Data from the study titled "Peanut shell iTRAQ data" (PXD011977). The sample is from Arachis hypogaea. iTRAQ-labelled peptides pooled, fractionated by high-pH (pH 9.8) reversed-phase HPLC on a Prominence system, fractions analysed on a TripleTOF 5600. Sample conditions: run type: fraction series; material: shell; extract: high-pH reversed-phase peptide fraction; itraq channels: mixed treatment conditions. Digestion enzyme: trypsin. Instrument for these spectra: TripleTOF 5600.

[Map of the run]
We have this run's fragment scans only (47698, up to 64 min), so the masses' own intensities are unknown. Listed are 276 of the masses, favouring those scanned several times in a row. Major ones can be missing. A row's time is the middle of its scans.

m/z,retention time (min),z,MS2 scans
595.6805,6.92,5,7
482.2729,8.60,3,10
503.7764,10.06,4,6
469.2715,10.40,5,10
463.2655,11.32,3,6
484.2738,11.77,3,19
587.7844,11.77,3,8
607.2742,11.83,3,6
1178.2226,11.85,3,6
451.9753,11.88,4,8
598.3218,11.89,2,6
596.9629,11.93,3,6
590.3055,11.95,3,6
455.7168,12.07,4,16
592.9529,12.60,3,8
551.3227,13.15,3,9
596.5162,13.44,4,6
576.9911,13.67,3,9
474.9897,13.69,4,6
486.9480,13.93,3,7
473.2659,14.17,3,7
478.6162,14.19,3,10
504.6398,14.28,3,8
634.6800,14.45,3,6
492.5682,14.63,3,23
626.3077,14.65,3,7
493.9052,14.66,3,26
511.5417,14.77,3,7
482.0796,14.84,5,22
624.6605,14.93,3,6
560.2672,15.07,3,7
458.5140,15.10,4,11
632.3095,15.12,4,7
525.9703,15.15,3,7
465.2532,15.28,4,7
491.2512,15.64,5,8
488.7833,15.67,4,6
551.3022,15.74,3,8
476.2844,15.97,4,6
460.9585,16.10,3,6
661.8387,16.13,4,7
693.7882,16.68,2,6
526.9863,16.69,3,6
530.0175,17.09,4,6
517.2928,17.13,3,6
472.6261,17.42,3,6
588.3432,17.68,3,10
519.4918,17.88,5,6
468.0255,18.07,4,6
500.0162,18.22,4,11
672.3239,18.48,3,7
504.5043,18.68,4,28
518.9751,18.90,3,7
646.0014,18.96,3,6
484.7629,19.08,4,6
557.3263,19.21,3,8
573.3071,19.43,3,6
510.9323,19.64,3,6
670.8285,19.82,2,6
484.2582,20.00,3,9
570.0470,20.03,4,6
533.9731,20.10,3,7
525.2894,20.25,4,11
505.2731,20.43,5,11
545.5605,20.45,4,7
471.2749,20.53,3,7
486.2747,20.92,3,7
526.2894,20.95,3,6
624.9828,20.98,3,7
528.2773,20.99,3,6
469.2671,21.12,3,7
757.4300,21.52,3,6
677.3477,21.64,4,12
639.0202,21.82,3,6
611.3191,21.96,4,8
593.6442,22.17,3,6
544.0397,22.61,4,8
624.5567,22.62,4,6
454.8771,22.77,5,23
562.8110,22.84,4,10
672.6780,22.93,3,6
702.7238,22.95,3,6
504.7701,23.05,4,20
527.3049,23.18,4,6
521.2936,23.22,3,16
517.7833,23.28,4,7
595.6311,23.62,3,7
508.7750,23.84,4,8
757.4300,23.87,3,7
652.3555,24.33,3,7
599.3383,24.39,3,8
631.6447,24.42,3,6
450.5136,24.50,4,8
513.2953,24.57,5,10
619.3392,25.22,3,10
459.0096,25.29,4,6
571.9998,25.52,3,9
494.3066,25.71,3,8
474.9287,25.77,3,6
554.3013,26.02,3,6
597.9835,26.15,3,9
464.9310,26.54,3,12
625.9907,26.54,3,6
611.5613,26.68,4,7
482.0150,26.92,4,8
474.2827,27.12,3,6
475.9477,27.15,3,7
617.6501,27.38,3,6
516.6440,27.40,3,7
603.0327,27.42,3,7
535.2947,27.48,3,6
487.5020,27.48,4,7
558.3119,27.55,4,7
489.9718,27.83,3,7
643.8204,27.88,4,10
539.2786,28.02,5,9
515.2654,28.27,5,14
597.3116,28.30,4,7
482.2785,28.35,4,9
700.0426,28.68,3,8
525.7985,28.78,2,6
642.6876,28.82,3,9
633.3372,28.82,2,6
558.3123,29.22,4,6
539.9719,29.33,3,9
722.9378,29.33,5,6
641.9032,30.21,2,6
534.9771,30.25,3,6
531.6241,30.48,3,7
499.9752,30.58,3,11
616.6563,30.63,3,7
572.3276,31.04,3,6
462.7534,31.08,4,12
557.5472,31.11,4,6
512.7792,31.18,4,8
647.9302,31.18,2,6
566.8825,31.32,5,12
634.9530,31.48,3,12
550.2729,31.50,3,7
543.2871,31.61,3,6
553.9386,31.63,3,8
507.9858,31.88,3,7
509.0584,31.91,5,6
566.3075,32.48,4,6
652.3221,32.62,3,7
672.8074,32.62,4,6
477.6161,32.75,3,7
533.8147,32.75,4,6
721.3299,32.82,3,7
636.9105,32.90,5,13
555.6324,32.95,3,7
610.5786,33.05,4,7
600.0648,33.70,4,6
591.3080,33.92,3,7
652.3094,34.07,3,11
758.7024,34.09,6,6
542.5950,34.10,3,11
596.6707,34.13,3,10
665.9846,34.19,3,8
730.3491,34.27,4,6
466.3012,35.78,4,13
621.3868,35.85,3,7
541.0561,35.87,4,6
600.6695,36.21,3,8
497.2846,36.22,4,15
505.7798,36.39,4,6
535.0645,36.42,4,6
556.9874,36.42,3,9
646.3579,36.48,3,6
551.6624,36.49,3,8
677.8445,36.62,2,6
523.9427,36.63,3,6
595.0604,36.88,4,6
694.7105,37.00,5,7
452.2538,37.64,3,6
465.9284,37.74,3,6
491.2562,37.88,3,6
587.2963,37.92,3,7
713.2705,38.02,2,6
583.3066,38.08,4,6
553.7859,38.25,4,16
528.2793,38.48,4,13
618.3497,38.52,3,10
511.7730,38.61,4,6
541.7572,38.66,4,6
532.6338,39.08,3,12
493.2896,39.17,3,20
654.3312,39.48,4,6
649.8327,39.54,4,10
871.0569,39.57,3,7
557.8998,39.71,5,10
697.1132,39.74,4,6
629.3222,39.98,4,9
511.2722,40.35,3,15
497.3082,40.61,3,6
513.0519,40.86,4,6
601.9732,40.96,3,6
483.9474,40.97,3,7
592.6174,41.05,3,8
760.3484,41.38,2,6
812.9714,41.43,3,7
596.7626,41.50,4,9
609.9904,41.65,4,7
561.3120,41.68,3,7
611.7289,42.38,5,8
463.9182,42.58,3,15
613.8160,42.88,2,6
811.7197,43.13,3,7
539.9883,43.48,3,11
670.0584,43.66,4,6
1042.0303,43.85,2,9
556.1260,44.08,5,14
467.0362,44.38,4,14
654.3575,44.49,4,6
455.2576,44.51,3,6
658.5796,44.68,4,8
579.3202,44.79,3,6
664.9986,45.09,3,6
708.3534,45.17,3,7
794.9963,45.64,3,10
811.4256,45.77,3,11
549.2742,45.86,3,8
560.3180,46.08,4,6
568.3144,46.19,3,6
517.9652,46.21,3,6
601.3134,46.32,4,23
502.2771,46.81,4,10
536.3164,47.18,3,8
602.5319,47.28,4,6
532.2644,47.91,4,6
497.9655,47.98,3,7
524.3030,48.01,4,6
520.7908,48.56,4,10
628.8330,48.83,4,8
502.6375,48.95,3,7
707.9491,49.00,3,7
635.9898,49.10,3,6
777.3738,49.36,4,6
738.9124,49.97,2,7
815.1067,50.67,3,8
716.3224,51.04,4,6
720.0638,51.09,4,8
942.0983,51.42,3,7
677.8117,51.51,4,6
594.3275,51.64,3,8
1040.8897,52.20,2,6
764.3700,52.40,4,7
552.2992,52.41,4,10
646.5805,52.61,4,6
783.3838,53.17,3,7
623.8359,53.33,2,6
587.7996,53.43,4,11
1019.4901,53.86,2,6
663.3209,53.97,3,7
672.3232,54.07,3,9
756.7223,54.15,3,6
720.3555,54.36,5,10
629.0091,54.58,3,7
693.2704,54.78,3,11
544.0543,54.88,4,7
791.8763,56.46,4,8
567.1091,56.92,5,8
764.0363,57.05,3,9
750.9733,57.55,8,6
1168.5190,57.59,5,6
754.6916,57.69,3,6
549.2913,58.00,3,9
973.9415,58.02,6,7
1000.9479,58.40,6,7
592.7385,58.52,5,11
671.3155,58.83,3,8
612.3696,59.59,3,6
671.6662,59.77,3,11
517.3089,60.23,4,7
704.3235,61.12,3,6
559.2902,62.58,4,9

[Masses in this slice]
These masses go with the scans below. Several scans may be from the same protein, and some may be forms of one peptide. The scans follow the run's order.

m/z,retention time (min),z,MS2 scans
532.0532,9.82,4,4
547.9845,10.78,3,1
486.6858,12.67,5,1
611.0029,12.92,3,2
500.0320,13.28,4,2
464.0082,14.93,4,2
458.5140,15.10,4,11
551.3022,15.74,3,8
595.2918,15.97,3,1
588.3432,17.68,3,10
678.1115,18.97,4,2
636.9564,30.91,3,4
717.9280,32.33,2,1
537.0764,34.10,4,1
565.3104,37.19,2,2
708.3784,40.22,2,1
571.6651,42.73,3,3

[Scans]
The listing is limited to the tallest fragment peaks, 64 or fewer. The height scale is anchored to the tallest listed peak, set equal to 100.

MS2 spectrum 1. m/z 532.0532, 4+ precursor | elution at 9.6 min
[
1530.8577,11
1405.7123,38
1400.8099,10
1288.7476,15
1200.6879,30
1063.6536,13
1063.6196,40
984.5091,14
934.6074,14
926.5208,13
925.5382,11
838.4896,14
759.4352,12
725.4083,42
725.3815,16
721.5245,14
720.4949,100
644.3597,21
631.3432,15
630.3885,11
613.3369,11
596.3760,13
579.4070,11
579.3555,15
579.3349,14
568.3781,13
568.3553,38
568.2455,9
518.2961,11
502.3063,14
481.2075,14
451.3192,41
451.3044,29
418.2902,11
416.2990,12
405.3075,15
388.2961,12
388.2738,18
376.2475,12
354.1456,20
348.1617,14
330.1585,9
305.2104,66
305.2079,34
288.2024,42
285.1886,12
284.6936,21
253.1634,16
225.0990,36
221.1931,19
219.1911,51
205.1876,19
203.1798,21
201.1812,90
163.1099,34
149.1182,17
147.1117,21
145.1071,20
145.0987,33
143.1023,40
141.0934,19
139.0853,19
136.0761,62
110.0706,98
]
Ion assignments: y1 +K[iTRAQ8plex] (451.3192), y3 +LR (720.4949), y5 +VD (934.6074), y6 +E (1063.6536), y7 +H (1200.6879), y8^2 +S (644.3597), y9 +L (1400.8099), b2 +[iTRAQ8plex]-KY (596.3760), b3 +E (725.4083), b4 +L (838.4896), b5 +S (925.5382), b9 (1405.7123), b2-NH3 (579.3349), a1 (405.3075), a2 (568.3781), internal ELS (330.1585), internal HEVD (481.2075), H immonium (110.0706), Y immonium (136.0761), tag ion (305.2104)
Proposed peptide: [iTRAQ8plex]-KYELSHEVDLRK[iTRAQ8plex] [45%]; K[iTRAQ8plex]YELSHEVDLRK[iTRAQ8plex] [40%]
The site of the modification is ambiguous.
Source protein: Lectin (Ahy_B09g098987, A0A444XSL0)

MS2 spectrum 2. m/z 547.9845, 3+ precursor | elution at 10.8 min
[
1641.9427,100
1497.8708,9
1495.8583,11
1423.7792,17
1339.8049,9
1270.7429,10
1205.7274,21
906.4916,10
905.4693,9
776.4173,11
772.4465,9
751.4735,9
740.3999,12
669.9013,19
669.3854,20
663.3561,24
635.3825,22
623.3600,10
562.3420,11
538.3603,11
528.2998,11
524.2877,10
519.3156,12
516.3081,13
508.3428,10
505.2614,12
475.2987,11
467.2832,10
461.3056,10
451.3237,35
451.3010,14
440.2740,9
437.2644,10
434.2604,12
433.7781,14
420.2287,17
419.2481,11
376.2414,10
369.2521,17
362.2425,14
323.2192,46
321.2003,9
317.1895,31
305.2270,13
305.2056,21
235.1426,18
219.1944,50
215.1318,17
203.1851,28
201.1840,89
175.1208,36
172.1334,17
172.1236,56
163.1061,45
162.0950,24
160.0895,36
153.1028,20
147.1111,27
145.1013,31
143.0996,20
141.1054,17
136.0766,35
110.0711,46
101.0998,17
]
Ion assignments: y1 +R (175.1208), y3 +YV (437.2644), y5 +PE (663.3561), y6 +L (776.4173), y7 +E (905.4693), b1^2 +[iTRAQ8plex]-K[iTRAQ8plex] (369.2521), b2^2 +E (433.7781), b5 +LPE (1205.7274), y3-NH3 (420.2287), Y immonium (136.0766), tag ion (305.2056)
Proposed peptide: [iTRAQ8plex]-K[iTRAQ8plex]ELPEYVR [90%]
Source protein: Lectin (Ahy_B09g098987, A0A444XSL0)

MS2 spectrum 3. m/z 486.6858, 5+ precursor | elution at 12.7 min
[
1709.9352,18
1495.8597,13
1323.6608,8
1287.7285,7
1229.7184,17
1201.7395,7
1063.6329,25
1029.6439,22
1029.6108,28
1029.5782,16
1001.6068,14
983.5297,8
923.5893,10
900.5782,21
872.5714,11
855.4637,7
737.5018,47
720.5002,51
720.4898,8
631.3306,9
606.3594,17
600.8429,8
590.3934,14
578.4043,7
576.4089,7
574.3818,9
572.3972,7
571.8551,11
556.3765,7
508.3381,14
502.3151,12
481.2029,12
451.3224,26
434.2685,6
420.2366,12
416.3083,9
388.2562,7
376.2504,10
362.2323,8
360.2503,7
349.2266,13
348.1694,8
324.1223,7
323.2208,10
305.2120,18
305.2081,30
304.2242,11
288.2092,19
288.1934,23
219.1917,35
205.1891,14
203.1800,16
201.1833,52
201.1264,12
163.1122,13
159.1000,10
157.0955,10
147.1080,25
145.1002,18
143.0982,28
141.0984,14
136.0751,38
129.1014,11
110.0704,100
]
Ion assignments: y1 +K[iTRAQ8plex] (451.3224), y3 +LR (720.5002), y6 +EVD (1063.6329), y7^2 +H (600.8429), y8 +S (1287.7285), b1 +[iTRAQ8plex]-K[iTRAQ8plex] (737.5018), b2 +Y (900.5782), b3 +E (1029.6108), b4^2 +L (571.8551), b5 +S (1229.7184), b7 +HE (1495.8597), b9 +VD (1709.9352), b9^2 (855.4637), y2-NH3 (590.3934), b5-H2O^2 (606.3594), a2 (872.5714), a3 (1001.6068), a5 (1201.7395), internal LS (201.1264), internal HEVD (481.2029), H immonium (110.0704), Y immonium (136.0751), tag ion (305.2120)
Proposed peptide: [iTRAQ8plex]-K[iTRAQ8plex]YELSHEVDLRK[iTRAQ8plex] [99%]
Source protein: Lectin (Ahy_B09g098987, A0A444XSL0)

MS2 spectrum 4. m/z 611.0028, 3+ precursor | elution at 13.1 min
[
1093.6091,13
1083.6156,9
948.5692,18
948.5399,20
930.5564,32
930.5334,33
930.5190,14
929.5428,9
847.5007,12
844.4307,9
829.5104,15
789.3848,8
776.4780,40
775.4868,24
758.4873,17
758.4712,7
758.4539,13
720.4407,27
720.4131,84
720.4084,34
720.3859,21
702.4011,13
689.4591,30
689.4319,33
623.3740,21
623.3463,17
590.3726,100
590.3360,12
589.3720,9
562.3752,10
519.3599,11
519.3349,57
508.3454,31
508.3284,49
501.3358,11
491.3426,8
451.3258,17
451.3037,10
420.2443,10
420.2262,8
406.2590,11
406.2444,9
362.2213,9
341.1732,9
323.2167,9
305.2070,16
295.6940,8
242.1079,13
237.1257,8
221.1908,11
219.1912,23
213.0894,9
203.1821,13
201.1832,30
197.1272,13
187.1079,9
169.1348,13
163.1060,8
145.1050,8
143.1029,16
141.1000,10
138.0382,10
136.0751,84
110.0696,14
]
Ion assignments: y1 +K[iTRAQ8plex] (451.3258), y2 +G (508.3454), y3 +D (623.3740), y4 +P (720.4131), b1 +[iTRAQ8plex]-T (406.2590), b2 +L (519.3349), b3 +A (590.3726), b4 +V (689.4591), b5 +S (776.4780), b6 +A (847.5007), b7 +T (948.5692), y4-H2O (702.4011), b2-H2O (501.3358), b5-H2O (758.4712), b6-H2O (829.5104), b7-H2O (930.5564), b8-H2O (1093.6091), a2 (491.3426), a3 (562.3752), internal VS (187.1079), internal PD (213.0894), Y immonium (136.0751), tag ion (305.2070)
Proposed peptide: [iTRAQ8plex]-TLAVSATYPDGK[iTRAQ8plex] [99%]
Source protein: Lectin (Ahy_B09g098987, A0A444XSL0)

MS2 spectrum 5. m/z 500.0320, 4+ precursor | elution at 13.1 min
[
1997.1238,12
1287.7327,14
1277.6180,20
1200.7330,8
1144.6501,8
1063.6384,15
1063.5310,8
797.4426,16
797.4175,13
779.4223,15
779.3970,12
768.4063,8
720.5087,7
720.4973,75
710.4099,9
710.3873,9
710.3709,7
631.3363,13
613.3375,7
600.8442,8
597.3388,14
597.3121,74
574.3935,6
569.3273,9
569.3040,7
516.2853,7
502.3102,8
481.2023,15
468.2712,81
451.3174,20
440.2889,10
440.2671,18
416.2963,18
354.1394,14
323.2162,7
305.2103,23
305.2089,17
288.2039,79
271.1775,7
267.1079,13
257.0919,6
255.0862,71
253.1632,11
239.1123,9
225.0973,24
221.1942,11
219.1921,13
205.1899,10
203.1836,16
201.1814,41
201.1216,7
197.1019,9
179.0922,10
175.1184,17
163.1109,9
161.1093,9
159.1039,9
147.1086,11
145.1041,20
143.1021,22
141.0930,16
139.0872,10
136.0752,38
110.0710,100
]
Compared with scan 3, the neutral mass is about 432.29 Da lighter. The peaks in common include that scan's y1, y3, y6, y7^2 and y8. Moved by the same mass: that scan's b3 to 597.3121 (b2 here), b5 to 797.4426 (b4 here), b9 to 1277.6180 (b8 here).
Ion assignments: y1 +K[iTRAQ8plex] (451.3174), y3 +LR (720.5087), y6 +EVD (1063.6384), y7 +H (1200.7330), y7^2 (600.8442), y8 +S (1287.7327), b1 +[iTRAQ8plex]-Y (468.2712), b2 +E (597.3121), b3 +L (710.4099), b4 +S (797.4426), b6 +HE (1063.5310), b8 +VD (1277.6180), b10^3 +LR (516.2853), b4-H2O (779.4223), a1 (440.2889), a2 (569.3273), parent (1997.1238), internal SHE (354.1394), internal HEVD (481.2023), H immonium (110.0710), Y immonium (136.0752), tag ion (305.2103)
Proposed peptide: [iTRAQ8plex]-YELSHEVDLRK[iTRAQ8plex] [99%]
Source protein: Lectin (Ahy_B09g098987, A0A444XSL0)

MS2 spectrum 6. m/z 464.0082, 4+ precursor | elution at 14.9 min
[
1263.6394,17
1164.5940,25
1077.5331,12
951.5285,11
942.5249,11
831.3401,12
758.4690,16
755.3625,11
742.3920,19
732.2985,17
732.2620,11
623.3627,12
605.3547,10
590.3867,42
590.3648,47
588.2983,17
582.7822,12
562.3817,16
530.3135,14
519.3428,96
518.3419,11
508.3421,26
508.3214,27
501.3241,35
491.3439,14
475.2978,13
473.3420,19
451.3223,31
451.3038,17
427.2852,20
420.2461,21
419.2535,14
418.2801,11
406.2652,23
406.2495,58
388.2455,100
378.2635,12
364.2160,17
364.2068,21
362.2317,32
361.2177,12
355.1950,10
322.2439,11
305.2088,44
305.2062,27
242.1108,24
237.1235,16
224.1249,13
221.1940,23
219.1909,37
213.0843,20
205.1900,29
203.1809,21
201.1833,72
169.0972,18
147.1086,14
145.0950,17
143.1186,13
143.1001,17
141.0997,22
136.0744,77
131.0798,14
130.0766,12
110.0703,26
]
Against scan 4, the neutral mass is about 22.02 Da heavier. The peaks in common include scan 4's b1, b2, b3, y1 and y2.
Ion assignments: y1 +K[iTRAQ8plex] (451.3223), y2 +G (508.3421), y4 +PD[Cation:Na] (742.3920), y7 +ATY (1077.5331), y8 +S (1164.5940), y8^2 (582.7822), y9 +V (1263.6394), b1 +[iTRAQ8plex]-T (406.2652), b2 +L (519.3428), b3 +A (590.3867), b2-H2O (501.3241), b5-H2O (758.4690), a1 (378.2635), a2 (491.3439), a3 (562.3817), Y immonium (136.0744), tag ion (305.2088)
Proposed peptide: [iTRAQ8plex]-TLAVSATYPDGK[iTRAQ8plex] + a sodium ion in place of a proton (+21.982 Da) (site open) [90%]
Source protein: Lectin (Ahy_B09g098987, A0A444XSL0)

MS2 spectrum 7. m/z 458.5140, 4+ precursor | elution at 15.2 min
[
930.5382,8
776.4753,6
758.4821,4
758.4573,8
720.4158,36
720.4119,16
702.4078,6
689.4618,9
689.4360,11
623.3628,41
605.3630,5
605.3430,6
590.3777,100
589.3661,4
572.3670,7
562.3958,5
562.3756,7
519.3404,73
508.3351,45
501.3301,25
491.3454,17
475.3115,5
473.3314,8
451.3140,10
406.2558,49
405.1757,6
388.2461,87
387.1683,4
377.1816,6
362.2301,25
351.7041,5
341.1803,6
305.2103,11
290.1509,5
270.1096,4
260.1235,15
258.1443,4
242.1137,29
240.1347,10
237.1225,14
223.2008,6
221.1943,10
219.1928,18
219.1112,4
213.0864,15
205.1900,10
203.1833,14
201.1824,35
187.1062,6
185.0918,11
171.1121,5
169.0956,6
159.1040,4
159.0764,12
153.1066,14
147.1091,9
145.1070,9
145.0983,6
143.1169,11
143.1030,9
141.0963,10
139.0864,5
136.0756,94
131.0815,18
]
Same neutral mass as scan 4, in a different charge state, but 2 min later. Shared peaks include that scan's b1, b2, b3, b5, y1, y2, y3 and y4.
Ion assignments: y1 +K[iTRAQ8plex] (451.3140), y2 +G (508.3351), y3 +D (623.3628), y4 +P (720.4158), b1 +[iTRAQ8plex]-T (406.2558), b2 +L (519.3404), b3 +A (590.3777), b5 +VS (776.4753), y3-H2O (605.3430), y4-H2O (702.4078), y4-H2O^2 (351.7041), b2-H2O (501.3301), b3-H2O (572.3670), b5-H2O (758.4573), a2 (491.3454), a3 (562.3756), internal SA-CO (131.0815), internal AV-CO (143.1169), internal SA (159.0764), internal VS-H2O (169.0956), internal AV (171.1121), internal PD-CO (185.0918), internal VS (187.1062), internal PD (213.0864), internal AVS-H2O (240.1347), internal SAT-H2O (242.1137), internal AVS (258.1443), internal SAT (260.1235), internal PDG (270.1096), Y immonium (136.0756), tag ion (305.2103)
Proposed peptide: [iTRAQ8plex]-TLAVSATYPDGK[iTRAQ8plex] [99%]
Source protein: Lectin (Ahy_B09g098987, A0A444XSL0)

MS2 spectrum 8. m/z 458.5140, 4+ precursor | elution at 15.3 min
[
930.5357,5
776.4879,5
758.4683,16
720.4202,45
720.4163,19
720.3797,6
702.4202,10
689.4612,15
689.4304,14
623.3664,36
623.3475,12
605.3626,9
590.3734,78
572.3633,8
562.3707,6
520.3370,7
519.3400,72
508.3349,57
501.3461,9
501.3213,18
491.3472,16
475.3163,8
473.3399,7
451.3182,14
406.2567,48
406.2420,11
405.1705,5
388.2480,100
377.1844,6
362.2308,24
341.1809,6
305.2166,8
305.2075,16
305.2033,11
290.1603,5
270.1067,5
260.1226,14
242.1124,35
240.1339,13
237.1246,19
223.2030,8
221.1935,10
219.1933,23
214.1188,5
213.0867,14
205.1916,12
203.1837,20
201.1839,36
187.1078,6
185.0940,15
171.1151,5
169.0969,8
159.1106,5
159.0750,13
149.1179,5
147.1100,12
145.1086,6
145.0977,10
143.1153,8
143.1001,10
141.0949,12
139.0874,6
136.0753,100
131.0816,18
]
Same precursor as scan 7 and at about the same time. The peaks in common include that scan's b1, b2, b3, b5, y1, y2, y3 and y4.
Ion assignments: y1 +K[iTRAQ8plex] (451.3182), y2 +G (508.3349), y3 +D (623.3664), y4 +P (720.4202), b1 +[iTRAQ8plex]-T (406.2567), b2 +L (519.3400), b3 +A (590.3734), b4 +V (689.4612), b5 +S (776.4879), y3-H2O (605.3626), y4-H2O (702.4202), b2-H2O (501.3461), b3-H2O (572.3633), b5-H2O (758.4683), b7-H2O (930.5357), a2 (491.3472), a3 (562.3707), internal SA-CO (131.0816), internal AV-CO (143.1153), internal SA (159.0750), internal VS-CO (159.1106), internal VS-H2O (169.0969), internal AV (171.1151), internal PD-CO (185.0940), internal VS (187.1078), internal PD (213.0867), internal SAT-H2O (242.1124), internal SAT (260.1226), internal PDG (270.1067), Y immonium (136.0753), tag ion (305.2166), b2 iso1 (520.3370)
Proposed peptide: [iTRAQ8plex]-TLAVSATYPDGK[iTRAQ8plex] [99%]
Source protein: Lectin (Ahy_B09g098987, A0A444XSL0)

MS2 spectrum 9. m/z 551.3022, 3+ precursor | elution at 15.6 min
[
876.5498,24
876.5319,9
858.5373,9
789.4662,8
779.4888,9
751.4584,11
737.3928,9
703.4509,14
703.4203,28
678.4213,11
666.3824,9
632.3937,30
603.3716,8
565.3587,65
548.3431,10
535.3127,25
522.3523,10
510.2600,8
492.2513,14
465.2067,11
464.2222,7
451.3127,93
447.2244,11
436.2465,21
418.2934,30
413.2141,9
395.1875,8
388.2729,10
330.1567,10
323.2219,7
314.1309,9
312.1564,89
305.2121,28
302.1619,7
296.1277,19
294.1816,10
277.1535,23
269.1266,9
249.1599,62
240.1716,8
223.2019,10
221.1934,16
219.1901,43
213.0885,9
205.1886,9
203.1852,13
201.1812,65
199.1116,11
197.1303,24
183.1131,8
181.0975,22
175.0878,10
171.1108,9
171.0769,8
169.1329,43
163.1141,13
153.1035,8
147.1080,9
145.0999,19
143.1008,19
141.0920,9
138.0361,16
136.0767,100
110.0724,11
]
Ion assignments: y1 +K[iTRAQ8plex] (451.3127), y2 +N (565.3587), y4 +TL (779.4888), y5 +P (876.5498), b2 +IY (277.1535), y2-NH3 (548.3431), y5-H2O (858.5373), b4-H2O (447.2244), a2 (249.1599), internal DPT-H2O (296.1277), internal PVD (312.1564), internal DPT (314.1309), internal PVDPT (510.2600), Y immonium (136.0767), tag ion (305.2121)
Proposed peptide: IYSTPVDPTLNK[iTRAQ8plex] [99%]
Source protein: Peroxidase (Ahy_A01g003432, A0A445ETI3)

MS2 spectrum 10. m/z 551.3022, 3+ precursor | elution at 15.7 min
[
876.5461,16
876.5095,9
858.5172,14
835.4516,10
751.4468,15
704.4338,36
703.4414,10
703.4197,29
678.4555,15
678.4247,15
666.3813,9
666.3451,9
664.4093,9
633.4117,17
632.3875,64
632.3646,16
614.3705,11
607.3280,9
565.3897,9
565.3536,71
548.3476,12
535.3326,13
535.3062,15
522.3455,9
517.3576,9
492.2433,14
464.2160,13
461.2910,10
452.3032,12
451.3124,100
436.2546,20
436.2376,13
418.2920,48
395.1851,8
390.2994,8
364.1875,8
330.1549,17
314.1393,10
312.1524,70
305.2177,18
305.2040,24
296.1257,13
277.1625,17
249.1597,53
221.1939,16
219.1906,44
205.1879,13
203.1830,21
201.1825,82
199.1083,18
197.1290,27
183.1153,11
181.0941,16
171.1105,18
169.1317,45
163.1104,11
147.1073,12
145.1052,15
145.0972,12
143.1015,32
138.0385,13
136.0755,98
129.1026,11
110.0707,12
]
The same precursor as scan 9 and at about the same time. Shared peaks include that scan's y1, y2 and y5.
Ion assignments: y1 +K[iTRAQ8plex] (451.3124), y2 +N (565.3536), y3 +L (678.4555), y5 +PT (876.5461), b2 +IY (277.1625), b3 +S (364.1875), y2-NH3 (548.3476), y5-H2O (858.5172), a2 (249.1597), internal DPT-H2O (296.1257), internal PVD (312.1524), internal DPT (314.1393), Y immonium (136.0755), tag ion (305.2177)
Proposed peptide: IYSTPVDPTLNK[iTRAQ8plex] [99%]
Source protein: Peroxidase (Ahy_A01g003432, A0A445ETI3)

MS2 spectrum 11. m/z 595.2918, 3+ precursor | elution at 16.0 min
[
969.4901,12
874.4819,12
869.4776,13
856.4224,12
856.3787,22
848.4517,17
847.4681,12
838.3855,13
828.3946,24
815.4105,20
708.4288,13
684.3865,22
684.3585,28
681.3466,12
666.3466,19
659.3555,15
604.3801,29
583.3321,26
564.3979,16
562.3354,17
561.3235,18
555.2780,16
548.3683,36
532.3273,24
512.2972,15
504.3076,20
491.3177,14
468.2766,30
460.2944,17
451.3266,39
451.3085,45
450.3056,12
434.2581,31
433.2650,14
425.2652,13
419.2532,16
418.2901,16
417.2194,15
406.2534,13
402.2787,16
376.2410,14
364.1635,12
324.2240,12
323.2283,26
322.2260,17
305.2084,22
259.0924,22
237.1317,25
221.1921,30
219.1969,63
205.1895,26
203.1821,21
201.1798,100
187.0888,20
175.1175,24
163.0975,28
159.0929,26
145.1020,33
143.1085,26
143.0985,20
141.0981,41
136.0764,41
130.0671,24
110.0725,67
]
Ion assignments: y1 +R (175.1175), y3 +HL (425.2652), y4 +S (512.2972), y5 +A (583.3321), y6 +T (684.3865), y7 +M (815.4105), b1 +[iTRAQ8plex]-Y (468.2766), b3 +SE (684.3585), b5 +N[Deamidated]G (856.3787), b6 +L (969.4901), b3-H2O (666.3466), b5-H2O (838.3855), internal LMTA (417.2194), H immonium (110.0725), Y immonium (136.0764), tag ion (305.2084)
Proposed peptide: [iTRAQ8plex]-YSEN[Deamidated]GLMTASHLR [95%]
Source protein: Phosphoinositide phospholipase C (Ahy_B10g102637, A0A444X231)

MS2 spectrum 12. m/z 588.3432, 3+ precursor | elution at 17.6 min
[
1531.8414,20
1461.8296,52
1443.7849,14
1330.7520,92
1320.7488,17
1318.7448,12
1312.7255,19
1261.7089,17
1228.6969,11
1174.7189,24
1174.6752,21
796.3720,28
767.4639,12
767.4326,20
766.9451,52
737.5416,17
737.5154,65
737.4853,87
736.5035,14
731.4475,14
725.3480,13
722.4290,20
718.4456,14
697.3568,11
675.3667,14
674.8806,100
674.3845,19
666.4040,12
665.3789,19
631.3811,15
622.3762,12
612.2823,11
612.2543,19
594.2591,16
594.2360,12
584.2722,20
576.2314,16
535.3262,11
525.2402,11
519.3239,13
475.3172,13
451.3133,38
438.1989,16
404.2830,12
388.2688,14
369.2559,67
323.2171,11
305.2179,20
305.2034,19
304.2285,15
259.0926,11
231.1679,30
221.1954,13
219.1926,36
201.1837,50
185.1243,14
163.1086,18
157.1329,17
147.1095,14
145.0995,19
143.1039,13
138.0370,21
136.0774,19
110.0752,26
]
Ion assignments: y2 +LV (231.1679), b1 +[iTRAQ8plex]-K[iTRAQ8plex] (737.5154), b1^2 (369.2559), b6 (1174.7189), b7 +S (1261.7089), b7^2 (631.3811), b8^2 +S (674.8806), b9 +I (1461.8296), b9^2 (731.4475), b10^2 +A (766.9451), b7-H2O^2 (622.3762), b8-H2O (1330.7520), b9-H2O (1443.7849), b9-H2O^2 (722.4290), internal PPGGE (438.1989)
Proposed peptide: [iTRAQ8plex]-K[iTRAQ8plex]PPGGESSIALV [99%]
Source protein: DUF4057 domain-containing protein (Ahy_B10g101980, A0A444X0X1)

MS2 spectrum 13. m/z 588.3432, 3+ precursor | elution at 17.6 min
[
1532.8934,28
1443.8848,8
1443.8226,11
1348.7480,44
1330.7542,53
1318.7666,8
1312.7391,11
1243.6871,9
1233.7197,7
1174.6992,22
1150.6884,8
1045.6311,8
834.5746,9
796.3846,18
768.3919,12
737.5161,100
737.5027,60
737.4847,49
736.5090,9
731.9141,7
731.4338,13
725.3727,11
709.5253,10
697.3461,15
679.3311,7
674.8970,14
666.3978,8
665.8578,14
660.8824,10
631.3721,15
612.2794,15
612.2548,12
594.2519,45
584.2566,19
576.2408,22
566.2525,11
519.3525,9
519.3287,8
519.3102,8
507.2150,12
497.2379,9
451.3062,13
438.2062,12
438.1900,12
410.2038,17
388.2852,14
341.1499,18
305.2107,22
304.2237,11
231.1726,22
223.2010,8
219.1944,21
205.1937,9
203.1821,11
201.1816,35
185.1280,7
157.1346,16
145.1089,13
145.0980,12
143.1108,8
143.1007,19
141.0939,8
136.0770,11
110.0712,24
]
Same precursor as scan 12 and at about the same time. Shared peaks include scan 12's b1, b6, b7^2, b8^2, b9^2 and y2.
Ion assignments: y2 +LV (231.1726), b1 +[iTRAQ8plex]-K[iTRAQ8plex] (737.5161), b2 +P (834.5746), b5 +PGG (1045.6311), b6 +E (1174.6992), b7^2 +S (631.3721), b8 +S (1348.7480), b8^2 (674.8970), b9^2 +I (731.4338), b10 +A (1532.8934), b7-H2O (1243.6871), b8-H2O (1330.7542), b8-H2O^2 (665.8578), b8-NH3^2 (666.3978), b9-H2O (1443.8226), a1 (709.5253), internal PGGE (341.1499), internal PPGGE (438.2062), tag ion (305.2107)
Proposed peptide: [iTRAQ8plex]-K[iTRAQ8plex]PPGGESSIALV [99%]
Source protein: DUF4057 domain-containing protein (Ahy_B10g101980, A0A444X0X1)

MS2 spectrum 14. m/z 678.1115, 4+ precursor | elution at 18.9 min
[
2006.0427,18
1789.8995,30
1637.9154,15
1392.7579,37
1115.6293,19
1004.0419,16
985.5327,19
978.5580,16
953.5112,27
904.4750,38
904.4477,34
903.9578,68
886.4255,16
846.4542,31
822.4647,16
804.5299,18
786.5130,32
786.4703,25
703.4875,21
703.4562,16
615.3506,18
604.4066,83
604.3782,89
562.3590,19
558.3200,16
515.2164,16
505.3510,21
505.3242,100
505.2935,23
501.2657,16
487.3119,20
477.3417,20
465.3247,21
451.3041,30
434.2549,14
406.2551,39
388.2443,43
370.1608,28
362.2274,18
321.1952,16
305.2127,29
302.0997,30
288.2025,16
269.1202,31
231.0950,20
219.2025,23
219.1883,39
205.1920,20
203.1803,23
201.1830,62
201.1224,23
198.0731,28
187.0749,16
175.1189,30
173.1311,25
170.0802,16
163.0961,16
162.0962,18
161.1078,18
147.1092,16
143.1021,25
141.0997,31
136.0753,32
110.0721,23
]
Ion assignments: y1 +K[iTRAQ8plex] (451.3041), y5 (978.5580), y6 +H (1115.6293), y6^2 (558.3200), y7^2 +N (615.3506), y8 +Y (1392.7579), y11^2 +GEI (846.4542), y12^2 +N[Deamidated] (903.9578), y13^2 +V (953.5112), y14^2 +T (1004.0419), b1 +[iTRAQ8plex]-T (406.2551), b2 +V (505.3242), b3 +V (604.4066), b4 +V (703.4562), b5 +T (804.5299), y3-NH3 (703.4875), y12-NH3 (1789.8995), b2-H2O (487.3119), b5-H2O (786.5130), a2 (477.3417), internal VT (201.1224), internal N[Deamidated]GE (302.0997), H immonium (110.0721), Y immonium (136.0753), tag ion (305.2127), y12^2 iso1 (904.4477)
Proposed peptide: [iTRAQ8plex]-TVVVTVN[Deamidated]GEIYNHEELRK[iTRAQ8plex] [95%]
Source protein: Asparagine synthetase [glutamine-hydrolyzing] (Ahy_A07g032414, A0A444YB10)

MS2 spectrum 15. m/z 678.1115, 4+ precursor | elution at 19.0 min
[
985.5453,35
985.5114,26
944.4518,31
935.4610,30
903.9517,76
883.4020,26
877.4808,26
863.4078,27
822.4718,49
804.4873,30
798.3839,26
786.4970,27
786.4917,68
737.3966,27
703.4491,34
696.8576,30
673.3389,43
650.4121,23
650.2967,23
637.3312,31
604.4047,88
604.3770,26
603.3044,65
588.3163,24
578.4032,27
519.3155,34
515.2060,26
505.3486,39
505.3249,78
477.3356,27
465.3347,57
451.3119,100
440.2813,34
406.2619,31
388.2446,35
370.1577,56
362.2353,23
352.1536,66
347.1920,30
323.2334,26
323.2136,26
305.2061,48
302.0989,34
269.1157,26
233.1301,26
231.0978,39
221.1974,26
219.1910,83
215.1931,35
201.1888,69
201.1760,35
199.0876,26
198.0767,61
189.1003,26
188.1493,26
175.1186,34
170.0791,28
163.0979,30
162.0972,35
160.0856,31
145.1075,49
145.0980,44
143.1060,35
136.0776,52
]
The same precursor as scan 14 and at about the same time. Recurring here: that scan's b1, b2, b3, b4, y1 and y12^2.
Ion assignments: y1 +K[iTRAQ8plex] (451.3119), y8^2 (696.8576), y12^2 (903.9517), b1 +[iTRAQ8plex]-T (406.2619), b2 +V (505.3249), b3 +V (604.4047), b4 +V (703.4491), b5 +T (804.4873), y13-H2O^2 (944.4518), b5-H2O (786.4970), a2 (477.3356), internal N[Deamidated]GE (302.0989), Y immonium (136.0776), tag ion (305.2061)
Proposed peptide: [iTRAQ8plex]-TVVVTVN[Deamidated]GEIYNHEELRK[iTRAQ8plex] [75%]
Source protein: Asparagine synthetase [glutamine-hydrolyzing] (Ahy_A07g032414, A0A444YB10), if the peptide is right

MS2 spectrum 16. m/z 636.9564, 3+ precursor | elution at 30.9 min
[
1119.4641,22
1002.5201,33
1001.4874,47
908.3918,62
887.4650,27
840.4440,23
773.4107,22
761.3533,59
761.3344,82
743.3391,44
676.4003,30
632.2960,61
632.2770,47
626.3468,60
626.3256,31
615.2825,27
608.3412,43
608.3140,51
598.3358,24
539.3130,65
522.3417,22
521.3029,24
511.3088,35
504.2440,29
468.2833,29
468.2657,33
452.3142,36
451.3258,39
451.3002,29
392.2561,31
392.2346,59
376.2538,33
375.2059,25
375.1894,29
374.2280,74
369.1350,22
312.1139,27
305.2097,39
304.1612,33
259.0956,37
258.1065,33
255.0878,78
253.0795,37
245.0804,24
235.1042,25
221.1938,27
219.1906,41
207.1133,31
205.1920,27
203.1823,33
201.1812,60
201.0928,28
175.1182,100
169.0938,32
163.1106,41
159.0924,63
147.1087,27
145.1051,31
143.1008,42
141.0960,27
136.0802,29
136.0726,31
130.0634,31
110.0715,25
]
Ion assignments: y1 +R (175.1182), y2 +E (304.1612), y3 +A (375.2059), y4 +E (504.2440), y5 +Q (632.2960), y6 +E (761.3344), y7 +F (908.3918), b1 +[iTRAQ8plex]-S (392.2346), b2 +F (539.3130), b3 +S (626.3468), b4 +F (773.4107), b5 +N (887.4650), b6 +N (1001.4874), y5-NH3 (615.2825), y6-H2O (743.3391), y9-NH3 (1119.4641), b2-H2O (521.3029), b3-H2O (608.3412), a2 (511.3088), a3 (598.3358), tag ion (305.2097)
Proposed peptide: [iTRAQ8plex]-SFSFNNFEQEAER [99%]
Source protein: Lectin (Ahy_B09g098987, A0A444XSL0)

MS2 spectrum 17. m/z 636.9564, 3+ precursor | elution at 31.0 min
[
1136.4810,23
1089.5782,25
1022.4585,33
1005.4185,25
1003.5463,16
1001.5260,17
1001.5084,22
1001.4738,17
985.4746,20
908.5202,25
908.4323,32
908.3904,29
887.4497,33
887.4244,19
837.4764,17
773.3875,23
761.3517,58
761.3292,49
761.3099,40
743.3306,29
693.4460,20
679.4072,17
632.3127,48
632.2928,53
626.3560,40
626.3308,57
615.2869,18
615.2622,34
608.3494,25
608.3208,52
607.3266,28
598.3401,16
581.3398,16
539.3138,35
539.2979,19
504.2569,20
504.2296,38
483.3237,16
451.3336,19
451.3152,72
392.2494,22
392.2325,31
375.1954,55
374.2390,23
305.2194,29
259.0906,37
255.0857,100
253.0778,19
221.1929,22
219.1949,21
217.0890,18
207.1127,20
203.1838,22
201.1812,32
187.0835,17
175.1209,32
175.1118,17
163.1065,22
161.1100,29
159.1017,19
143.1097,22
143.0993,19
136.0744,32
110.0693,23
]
The same precursor as scan 16 and at about the same time. The peaks in common include that scan's b3, b5, b6, y1, y3, y5, y6 and y7.
Ion assignments: y1 +R (175.1209), y3 +AE (375.1954), y4 +E (504.2296), y5 +Q (632.2928), y6 +E (761.3517), y7 +F (908.3904), y8 +N (1022.4585), y9 +N (1136.4810), b1 +[iTRAQ8plex]-S (392.2494), b2 +F (539.3138), b3 +S (626.3560), b4 +F (773.3875), b5 +N (887.4497), b6 +N (1001.5084), y5-NH3 (615.2622), y6-H2O (743.3306), y8-NH3 (1005.4185), b3-H2O (608.3208), a3 (598.3401)
Proposed peptide: [iTRAQ8plex]-SFSFNNFEQEAER [99%]
Source protein: Lectin (Ahy_B09g098987, A0A444XSL0)

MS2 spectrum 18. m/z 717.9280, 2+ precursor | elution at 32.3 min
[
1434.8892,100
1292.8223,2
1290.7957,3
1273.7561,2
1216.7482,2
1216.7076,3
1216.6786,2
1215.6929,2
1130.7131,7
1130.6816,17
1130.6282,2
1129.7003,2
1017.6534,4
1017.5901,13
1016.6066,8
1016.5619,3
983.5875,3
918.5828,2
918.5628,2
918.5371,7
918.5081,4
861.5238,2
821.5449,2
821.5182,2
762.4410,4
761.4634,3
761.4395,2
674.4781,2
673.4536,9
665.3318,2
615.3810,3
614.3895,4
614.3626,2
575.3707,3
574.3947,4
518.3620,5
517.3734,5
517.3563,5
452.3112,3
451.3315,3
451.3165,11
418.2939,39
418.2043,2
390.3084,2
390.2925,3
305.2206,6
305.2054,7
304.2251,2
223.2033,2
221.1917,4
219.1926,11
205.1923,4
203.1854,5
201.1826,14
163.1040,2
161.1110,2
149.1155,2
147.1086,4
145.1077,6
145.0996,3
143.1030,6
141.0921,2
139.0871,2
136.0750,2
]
Ion assignments: y6 (762.4410), y7 +R (918.5081), y8 +V (1017.5901), b1 +[iTRAQ8plex]-L (418.2939), b2 +V (517.3734), b3 +R (673.4536), a1 (390.3084), parent (1434.8892)
Proposed peptide: [iTRAQ8plex]-LVRITPFER [30%]; [iTRAQ8plex]-LVWSGHK[iTRAQ8plex] [20%]
More than one sequence is compatible with the scan.
Source protein: Aminotransferase-like plant mobile domain-containing protein (Ahy_B01g056423, A0A445AYT0), if the peptide is right

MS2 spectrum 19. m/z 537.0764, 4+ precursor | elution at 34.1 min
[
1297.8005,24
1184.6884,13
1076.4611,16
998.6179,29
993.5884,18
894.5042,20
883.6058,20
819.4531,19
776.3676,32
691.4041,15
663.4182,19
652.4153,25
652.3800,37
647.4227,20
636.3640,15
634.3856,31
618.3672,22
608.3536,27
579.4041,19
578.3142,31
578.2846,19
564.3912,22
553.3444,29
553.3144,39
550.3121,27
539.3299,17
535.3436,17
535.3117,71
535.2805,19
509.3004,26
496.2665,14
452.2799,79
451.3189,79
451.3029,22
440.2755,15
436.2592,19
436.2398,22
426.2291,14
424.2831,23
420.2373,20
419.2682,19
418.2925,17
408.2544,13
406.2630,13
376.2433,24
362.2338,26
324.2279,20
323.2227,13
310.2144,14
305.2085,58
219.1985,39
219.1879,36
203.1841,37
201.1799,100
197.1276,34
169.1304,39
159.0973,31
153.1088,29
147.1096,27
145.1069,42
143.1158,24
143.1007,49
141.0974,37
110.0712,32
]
Ion assignments: y1 +K[iTRAQ8plex] (451.3189), y2 +K[iTRAQ8plex] (883.6058), y3 +D (998.6179), y4 +W (1184.6884), y5 +L (1297.8005), b1 +[iTRAQ8plex]-F (452.2799), b2 +T (553.3144), b3 +V (652.3800), b2-H2O (535.3117), b3-H2O (634.3856), a1 (424.2831), tag ion (305.2085)
Proposed peptide: [iTRAQ8plex]-FTVPVLWDK[iTRAQ8plex]K[iTRAQ8plex] [99%]
Source protein: GST C-terminal domain-containing protein (Ahy_B04g070758, A0A444ZJ26)

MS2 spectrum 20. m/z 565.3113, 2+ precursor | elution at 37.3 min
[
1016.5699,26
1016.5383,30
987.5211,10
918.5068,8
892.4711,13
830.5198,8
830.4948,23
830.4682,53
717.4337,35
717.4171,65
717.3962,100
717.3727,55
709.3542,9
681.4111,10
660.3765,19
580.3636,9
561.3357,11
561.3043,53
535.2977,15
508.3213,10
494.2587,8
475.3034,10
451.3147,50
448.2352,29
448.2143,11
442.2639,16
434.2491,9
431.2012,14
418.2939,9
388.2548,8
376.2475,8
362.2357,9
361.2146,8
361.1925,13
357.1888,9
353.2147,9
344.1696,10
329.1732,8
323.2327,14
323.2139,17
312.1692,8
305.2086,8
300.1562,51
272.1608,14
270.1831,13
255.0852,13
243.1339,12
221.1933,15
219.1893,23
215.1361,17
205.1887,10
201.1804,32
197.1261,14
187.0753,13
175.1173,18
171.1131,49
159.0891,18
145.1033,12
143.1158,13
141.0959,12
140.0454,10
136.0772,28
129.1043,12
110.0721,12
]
Ion assignments: y1 +R (175.1173), y2 +W (361.1925), y3 +S (448.2352), y4 +L (561.3043), y5 +V (660.3765), y6 +G (717.3962), y7 +L (830.4948), y9 +GE (1016.5383), b2 +LG (171.1131), b3 +E (300.1562), y2-NH3 (344.1696), y3-NH3 (431.2012), a2 (143.1158), a3 (272.1608), internal LGV (270.1831), W immonium (159.0891)
Proposed peptide: LGELGVLSWR [99%]
Source protein: Acireductone dioxygenase (Ahy_B09g100162, A0A444XVW9)

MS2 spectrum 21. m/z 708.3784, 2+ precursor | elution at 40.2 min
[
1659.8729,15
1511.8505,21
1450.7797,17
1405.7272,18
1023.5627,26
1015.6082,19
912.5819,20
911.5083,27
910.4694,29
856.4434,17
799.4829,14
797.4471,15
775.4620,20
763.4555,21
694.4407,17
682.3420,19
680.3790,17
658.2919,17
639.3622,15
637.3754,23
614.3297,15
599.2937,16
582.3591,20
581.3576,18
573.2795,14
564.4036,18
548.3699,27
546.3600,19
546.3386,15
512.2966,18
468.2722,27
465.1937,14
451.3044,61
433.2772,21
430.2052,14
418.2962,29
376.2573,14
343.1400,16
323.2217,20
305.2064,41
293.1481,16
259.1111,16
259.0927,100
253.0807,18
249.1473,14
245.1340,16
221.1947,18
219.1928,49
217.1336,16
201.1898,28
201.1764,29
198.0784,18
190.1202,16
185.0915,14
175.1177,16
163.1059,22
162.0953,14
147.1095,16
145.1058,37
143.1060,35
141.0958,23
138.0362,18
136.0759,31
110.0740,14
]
Ion assignments: no assignments
Proposed peptide: no peptide assigned

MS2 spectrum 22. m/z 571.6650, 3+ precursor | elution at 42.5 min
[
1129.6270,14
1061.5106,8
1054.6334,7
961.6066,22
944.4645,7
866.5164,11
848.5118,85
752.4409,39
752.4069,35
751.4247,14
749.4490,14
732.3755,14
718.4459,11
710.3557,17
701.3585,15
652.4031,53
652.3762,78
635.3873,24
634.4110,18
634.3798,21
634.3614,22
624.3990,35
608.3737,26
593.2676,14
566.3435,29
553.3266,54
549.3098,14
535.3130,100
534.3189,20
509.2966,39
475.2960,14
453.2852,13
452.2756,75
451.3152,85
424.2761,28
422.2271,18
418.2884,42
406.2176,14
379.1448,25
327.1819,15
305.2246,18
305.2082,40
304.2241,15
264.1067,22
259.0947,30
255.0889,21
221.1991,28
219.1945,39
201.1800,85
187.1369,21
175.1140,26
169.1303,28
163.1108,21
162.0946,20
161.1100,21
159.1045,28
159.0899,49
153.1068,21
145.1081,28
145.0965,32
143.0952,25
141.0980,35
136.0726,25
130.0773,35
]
Against scan 19, the neutral mass is about 432.30 Da lighter. The peaks in common include that scan's b1, b2 and y1.
Ion assignments: y1 +K[iTRAQ8plex] (451.3152), y2 +D (566.3435), y3 +W (752.4409), b1 +[iTRAQ8plex]-F (452.2756), b2 +T (553.3266), b3 +V (652.4031), b4 +P (749.4490), b5 +V (848.5118), b6 +L (961.6066), y2-NH3 (549.3098), b2-H2O (535.3130), b3-H2O (634.3798), a1 (424.2761), a3 (624.3990), W immonium (159.0899), tag ion (305.2082), b1 iso1 (453.2852)
Proposed peptide: [iTRAQ8plex]-FTVPVLWDK[iTRAQ8plex] [99%]
Source protein: GST C-terminal domain-containing protein (Ahy_B04g070758, A0A444ZJ26)

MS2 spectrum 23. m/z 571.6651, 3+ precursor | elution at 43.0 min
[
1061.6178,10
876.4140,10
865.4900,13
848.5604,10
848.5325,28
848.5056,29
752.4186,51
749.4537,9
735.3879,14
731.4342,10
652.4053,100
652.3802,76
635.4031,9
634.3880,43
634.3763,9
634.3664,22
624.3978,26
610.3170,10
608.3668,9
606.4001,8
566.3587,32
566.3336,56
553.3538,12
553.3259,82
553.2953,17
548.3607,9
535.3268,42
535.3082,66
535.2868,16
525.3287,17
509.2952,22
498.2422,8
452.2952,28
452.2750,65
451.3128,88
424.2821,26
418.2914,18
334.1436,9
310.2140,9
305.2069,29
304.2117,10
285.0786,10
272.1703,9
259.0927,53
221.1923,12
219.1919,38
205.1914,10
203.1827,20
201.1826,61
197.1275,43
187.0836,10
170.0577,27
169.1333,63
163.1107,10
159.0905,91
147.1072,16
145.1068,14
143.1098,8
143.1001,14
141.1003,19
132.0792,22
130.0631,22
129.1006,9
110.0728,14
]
Same precursor as scan 22. The peaks in common include scan 22's b1, b2, b3, b4, b5, y1 and y2.
Ion assignments: y1 +K[iTRAQ8plex] (451.3128), y2 +D (566.3336), y3 +W (752.4186), y4 +L (865.4900), y6 +PV (1061.6178), b1 +[iTRAQ8plex]-F (452.2750), b2 +T (553.3259), b3 +V (652.4053), b4 +P (749.4537), b5 +V (848.5056), y3-NH3 (735.3879), b2-H2O (535.3268), b3-H2O (634.3880), b4-H2O (731.4342), a1 (424.2821), a2 (525.3287), a3 (624.3978), internal VP-CO (169.1333), internal VP (197.1275), internal PVL (310.2140), W immonium (159.0905), tag ion (305.2069)
Proposed peptide: [iTRAQ8plex]-FTVPVLWDK[iTRAQ8plex] [99%]
Source protein: GST C-terminal domain-containing protein (Ahy_B04g070758, A0A444ZJ26)

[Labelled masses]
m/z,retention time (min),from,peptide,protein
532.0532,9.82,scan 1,[iTRAQ8plex]-KYELSHEVDLRK[iTRAQ8plex] (site uncertain),Lectin (A0A444XSL0)
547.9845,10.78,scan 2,[iTRAQ8plex]-K[iTRAQ8plex]ELPEYVR,Lectin (A0A444XSL0)
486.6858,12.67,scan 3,[iTRAQ8plex]-K[iTRAQ8plex]YELSHEVDLRK[iTRAQ8plex],Lectin (A0A444XSL0)
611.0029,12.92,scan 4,[iTRAQ8plex]-TLAVSATYPDGK[iTRAQ8plex],Lectin (A0A444XSL0)
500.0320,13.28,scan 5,[iTRAQ8plex]-YELSHEVDLRK[iTRAQ8plex],Lectin (A0A444XSL0)
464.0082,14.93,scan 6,[iTRAQ8plex]-TLAVSATYPDGK[iTRAQ8plex] with a sodium ion in place of a proton (+21.982 Da) (unlocalised),Lectin (A0A444XSL0)
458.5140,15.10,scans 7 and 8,[iTRAQ8plex]-TLAVSATYPDGK[iTRAQ8plex],Lectin (A0A444XSL0)
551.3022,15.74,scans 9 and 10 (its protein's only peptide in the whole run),IYSTPVDPTLNK[iTRAQ8plex],Peroxidase (A0A445ETI3) (rests on one peptide)
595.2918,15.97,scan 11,[iTRAQ8plex]-YSEN[Deamidated]GLMTASHLR,Phosphoinositide phospholipase C (A0A444X231)
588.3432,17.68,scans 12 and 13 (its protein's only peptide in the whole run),[iTRAQ8plex]-K[iTRAQ8plex]PPGGESSIALV,DUF4057 domain-containing protein (A0A444X0X1) (rests on one peptide)
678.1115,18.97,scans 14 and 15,[iTRAQ8plex]-TVVVTVN[Deamidated]GEIYNHEELRK[iTRAQ8plex],Asparagine synthetase [glutamine-hydrolyzing] (A0A444YB10)
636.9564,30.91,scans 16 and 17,[iTRAQ8plex]-SFSFNNFEQEAER,Lectin (A0A444XSL0)
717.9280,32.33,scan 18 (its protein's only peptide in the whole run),[iTRAQ8plex]-LVRITPFER (only a guess),"Aminotransferase-like plant mobile domain-containing protein (A0A445AYT0), if the peptide is right (rests on one peptide)"
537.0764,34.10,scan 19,[iTRAQ8plex]-FTVPVLWDK[iTRAQ8plex]K[iTRAQ8plex],GST C-terminal domain-containing protein (A0A444ZJ26)
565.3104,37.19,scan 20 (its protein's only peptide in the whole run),LGELGVLSWR,Acireductone dioxygenase (A0A444XVW9) (rests on one peptide)
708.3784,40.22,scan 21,unlabelled,-
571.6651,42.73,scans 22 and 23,[iTRAQ8plex]-FTVPVLWDK[iTRAQ8plex],GST C-terminal domain-containing protein (A0A444ZJ26)

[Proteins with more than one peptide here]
- Scans 1, 2, 3, 4, 5, 6, 7, 8, 16 and 17: 5 peptides of Lectin (Ahy_B09g098987, A0A444XSL0). These scans cover residues 25-37 and 200-230 of its 274 residues.
- Scans 19, 22 and 23: 2 peptides of GST C-terminal domain-containing protein (Ahy_B04g070758, A0A444ZJ26). These scans cover residues 127-136 of its 325 residues.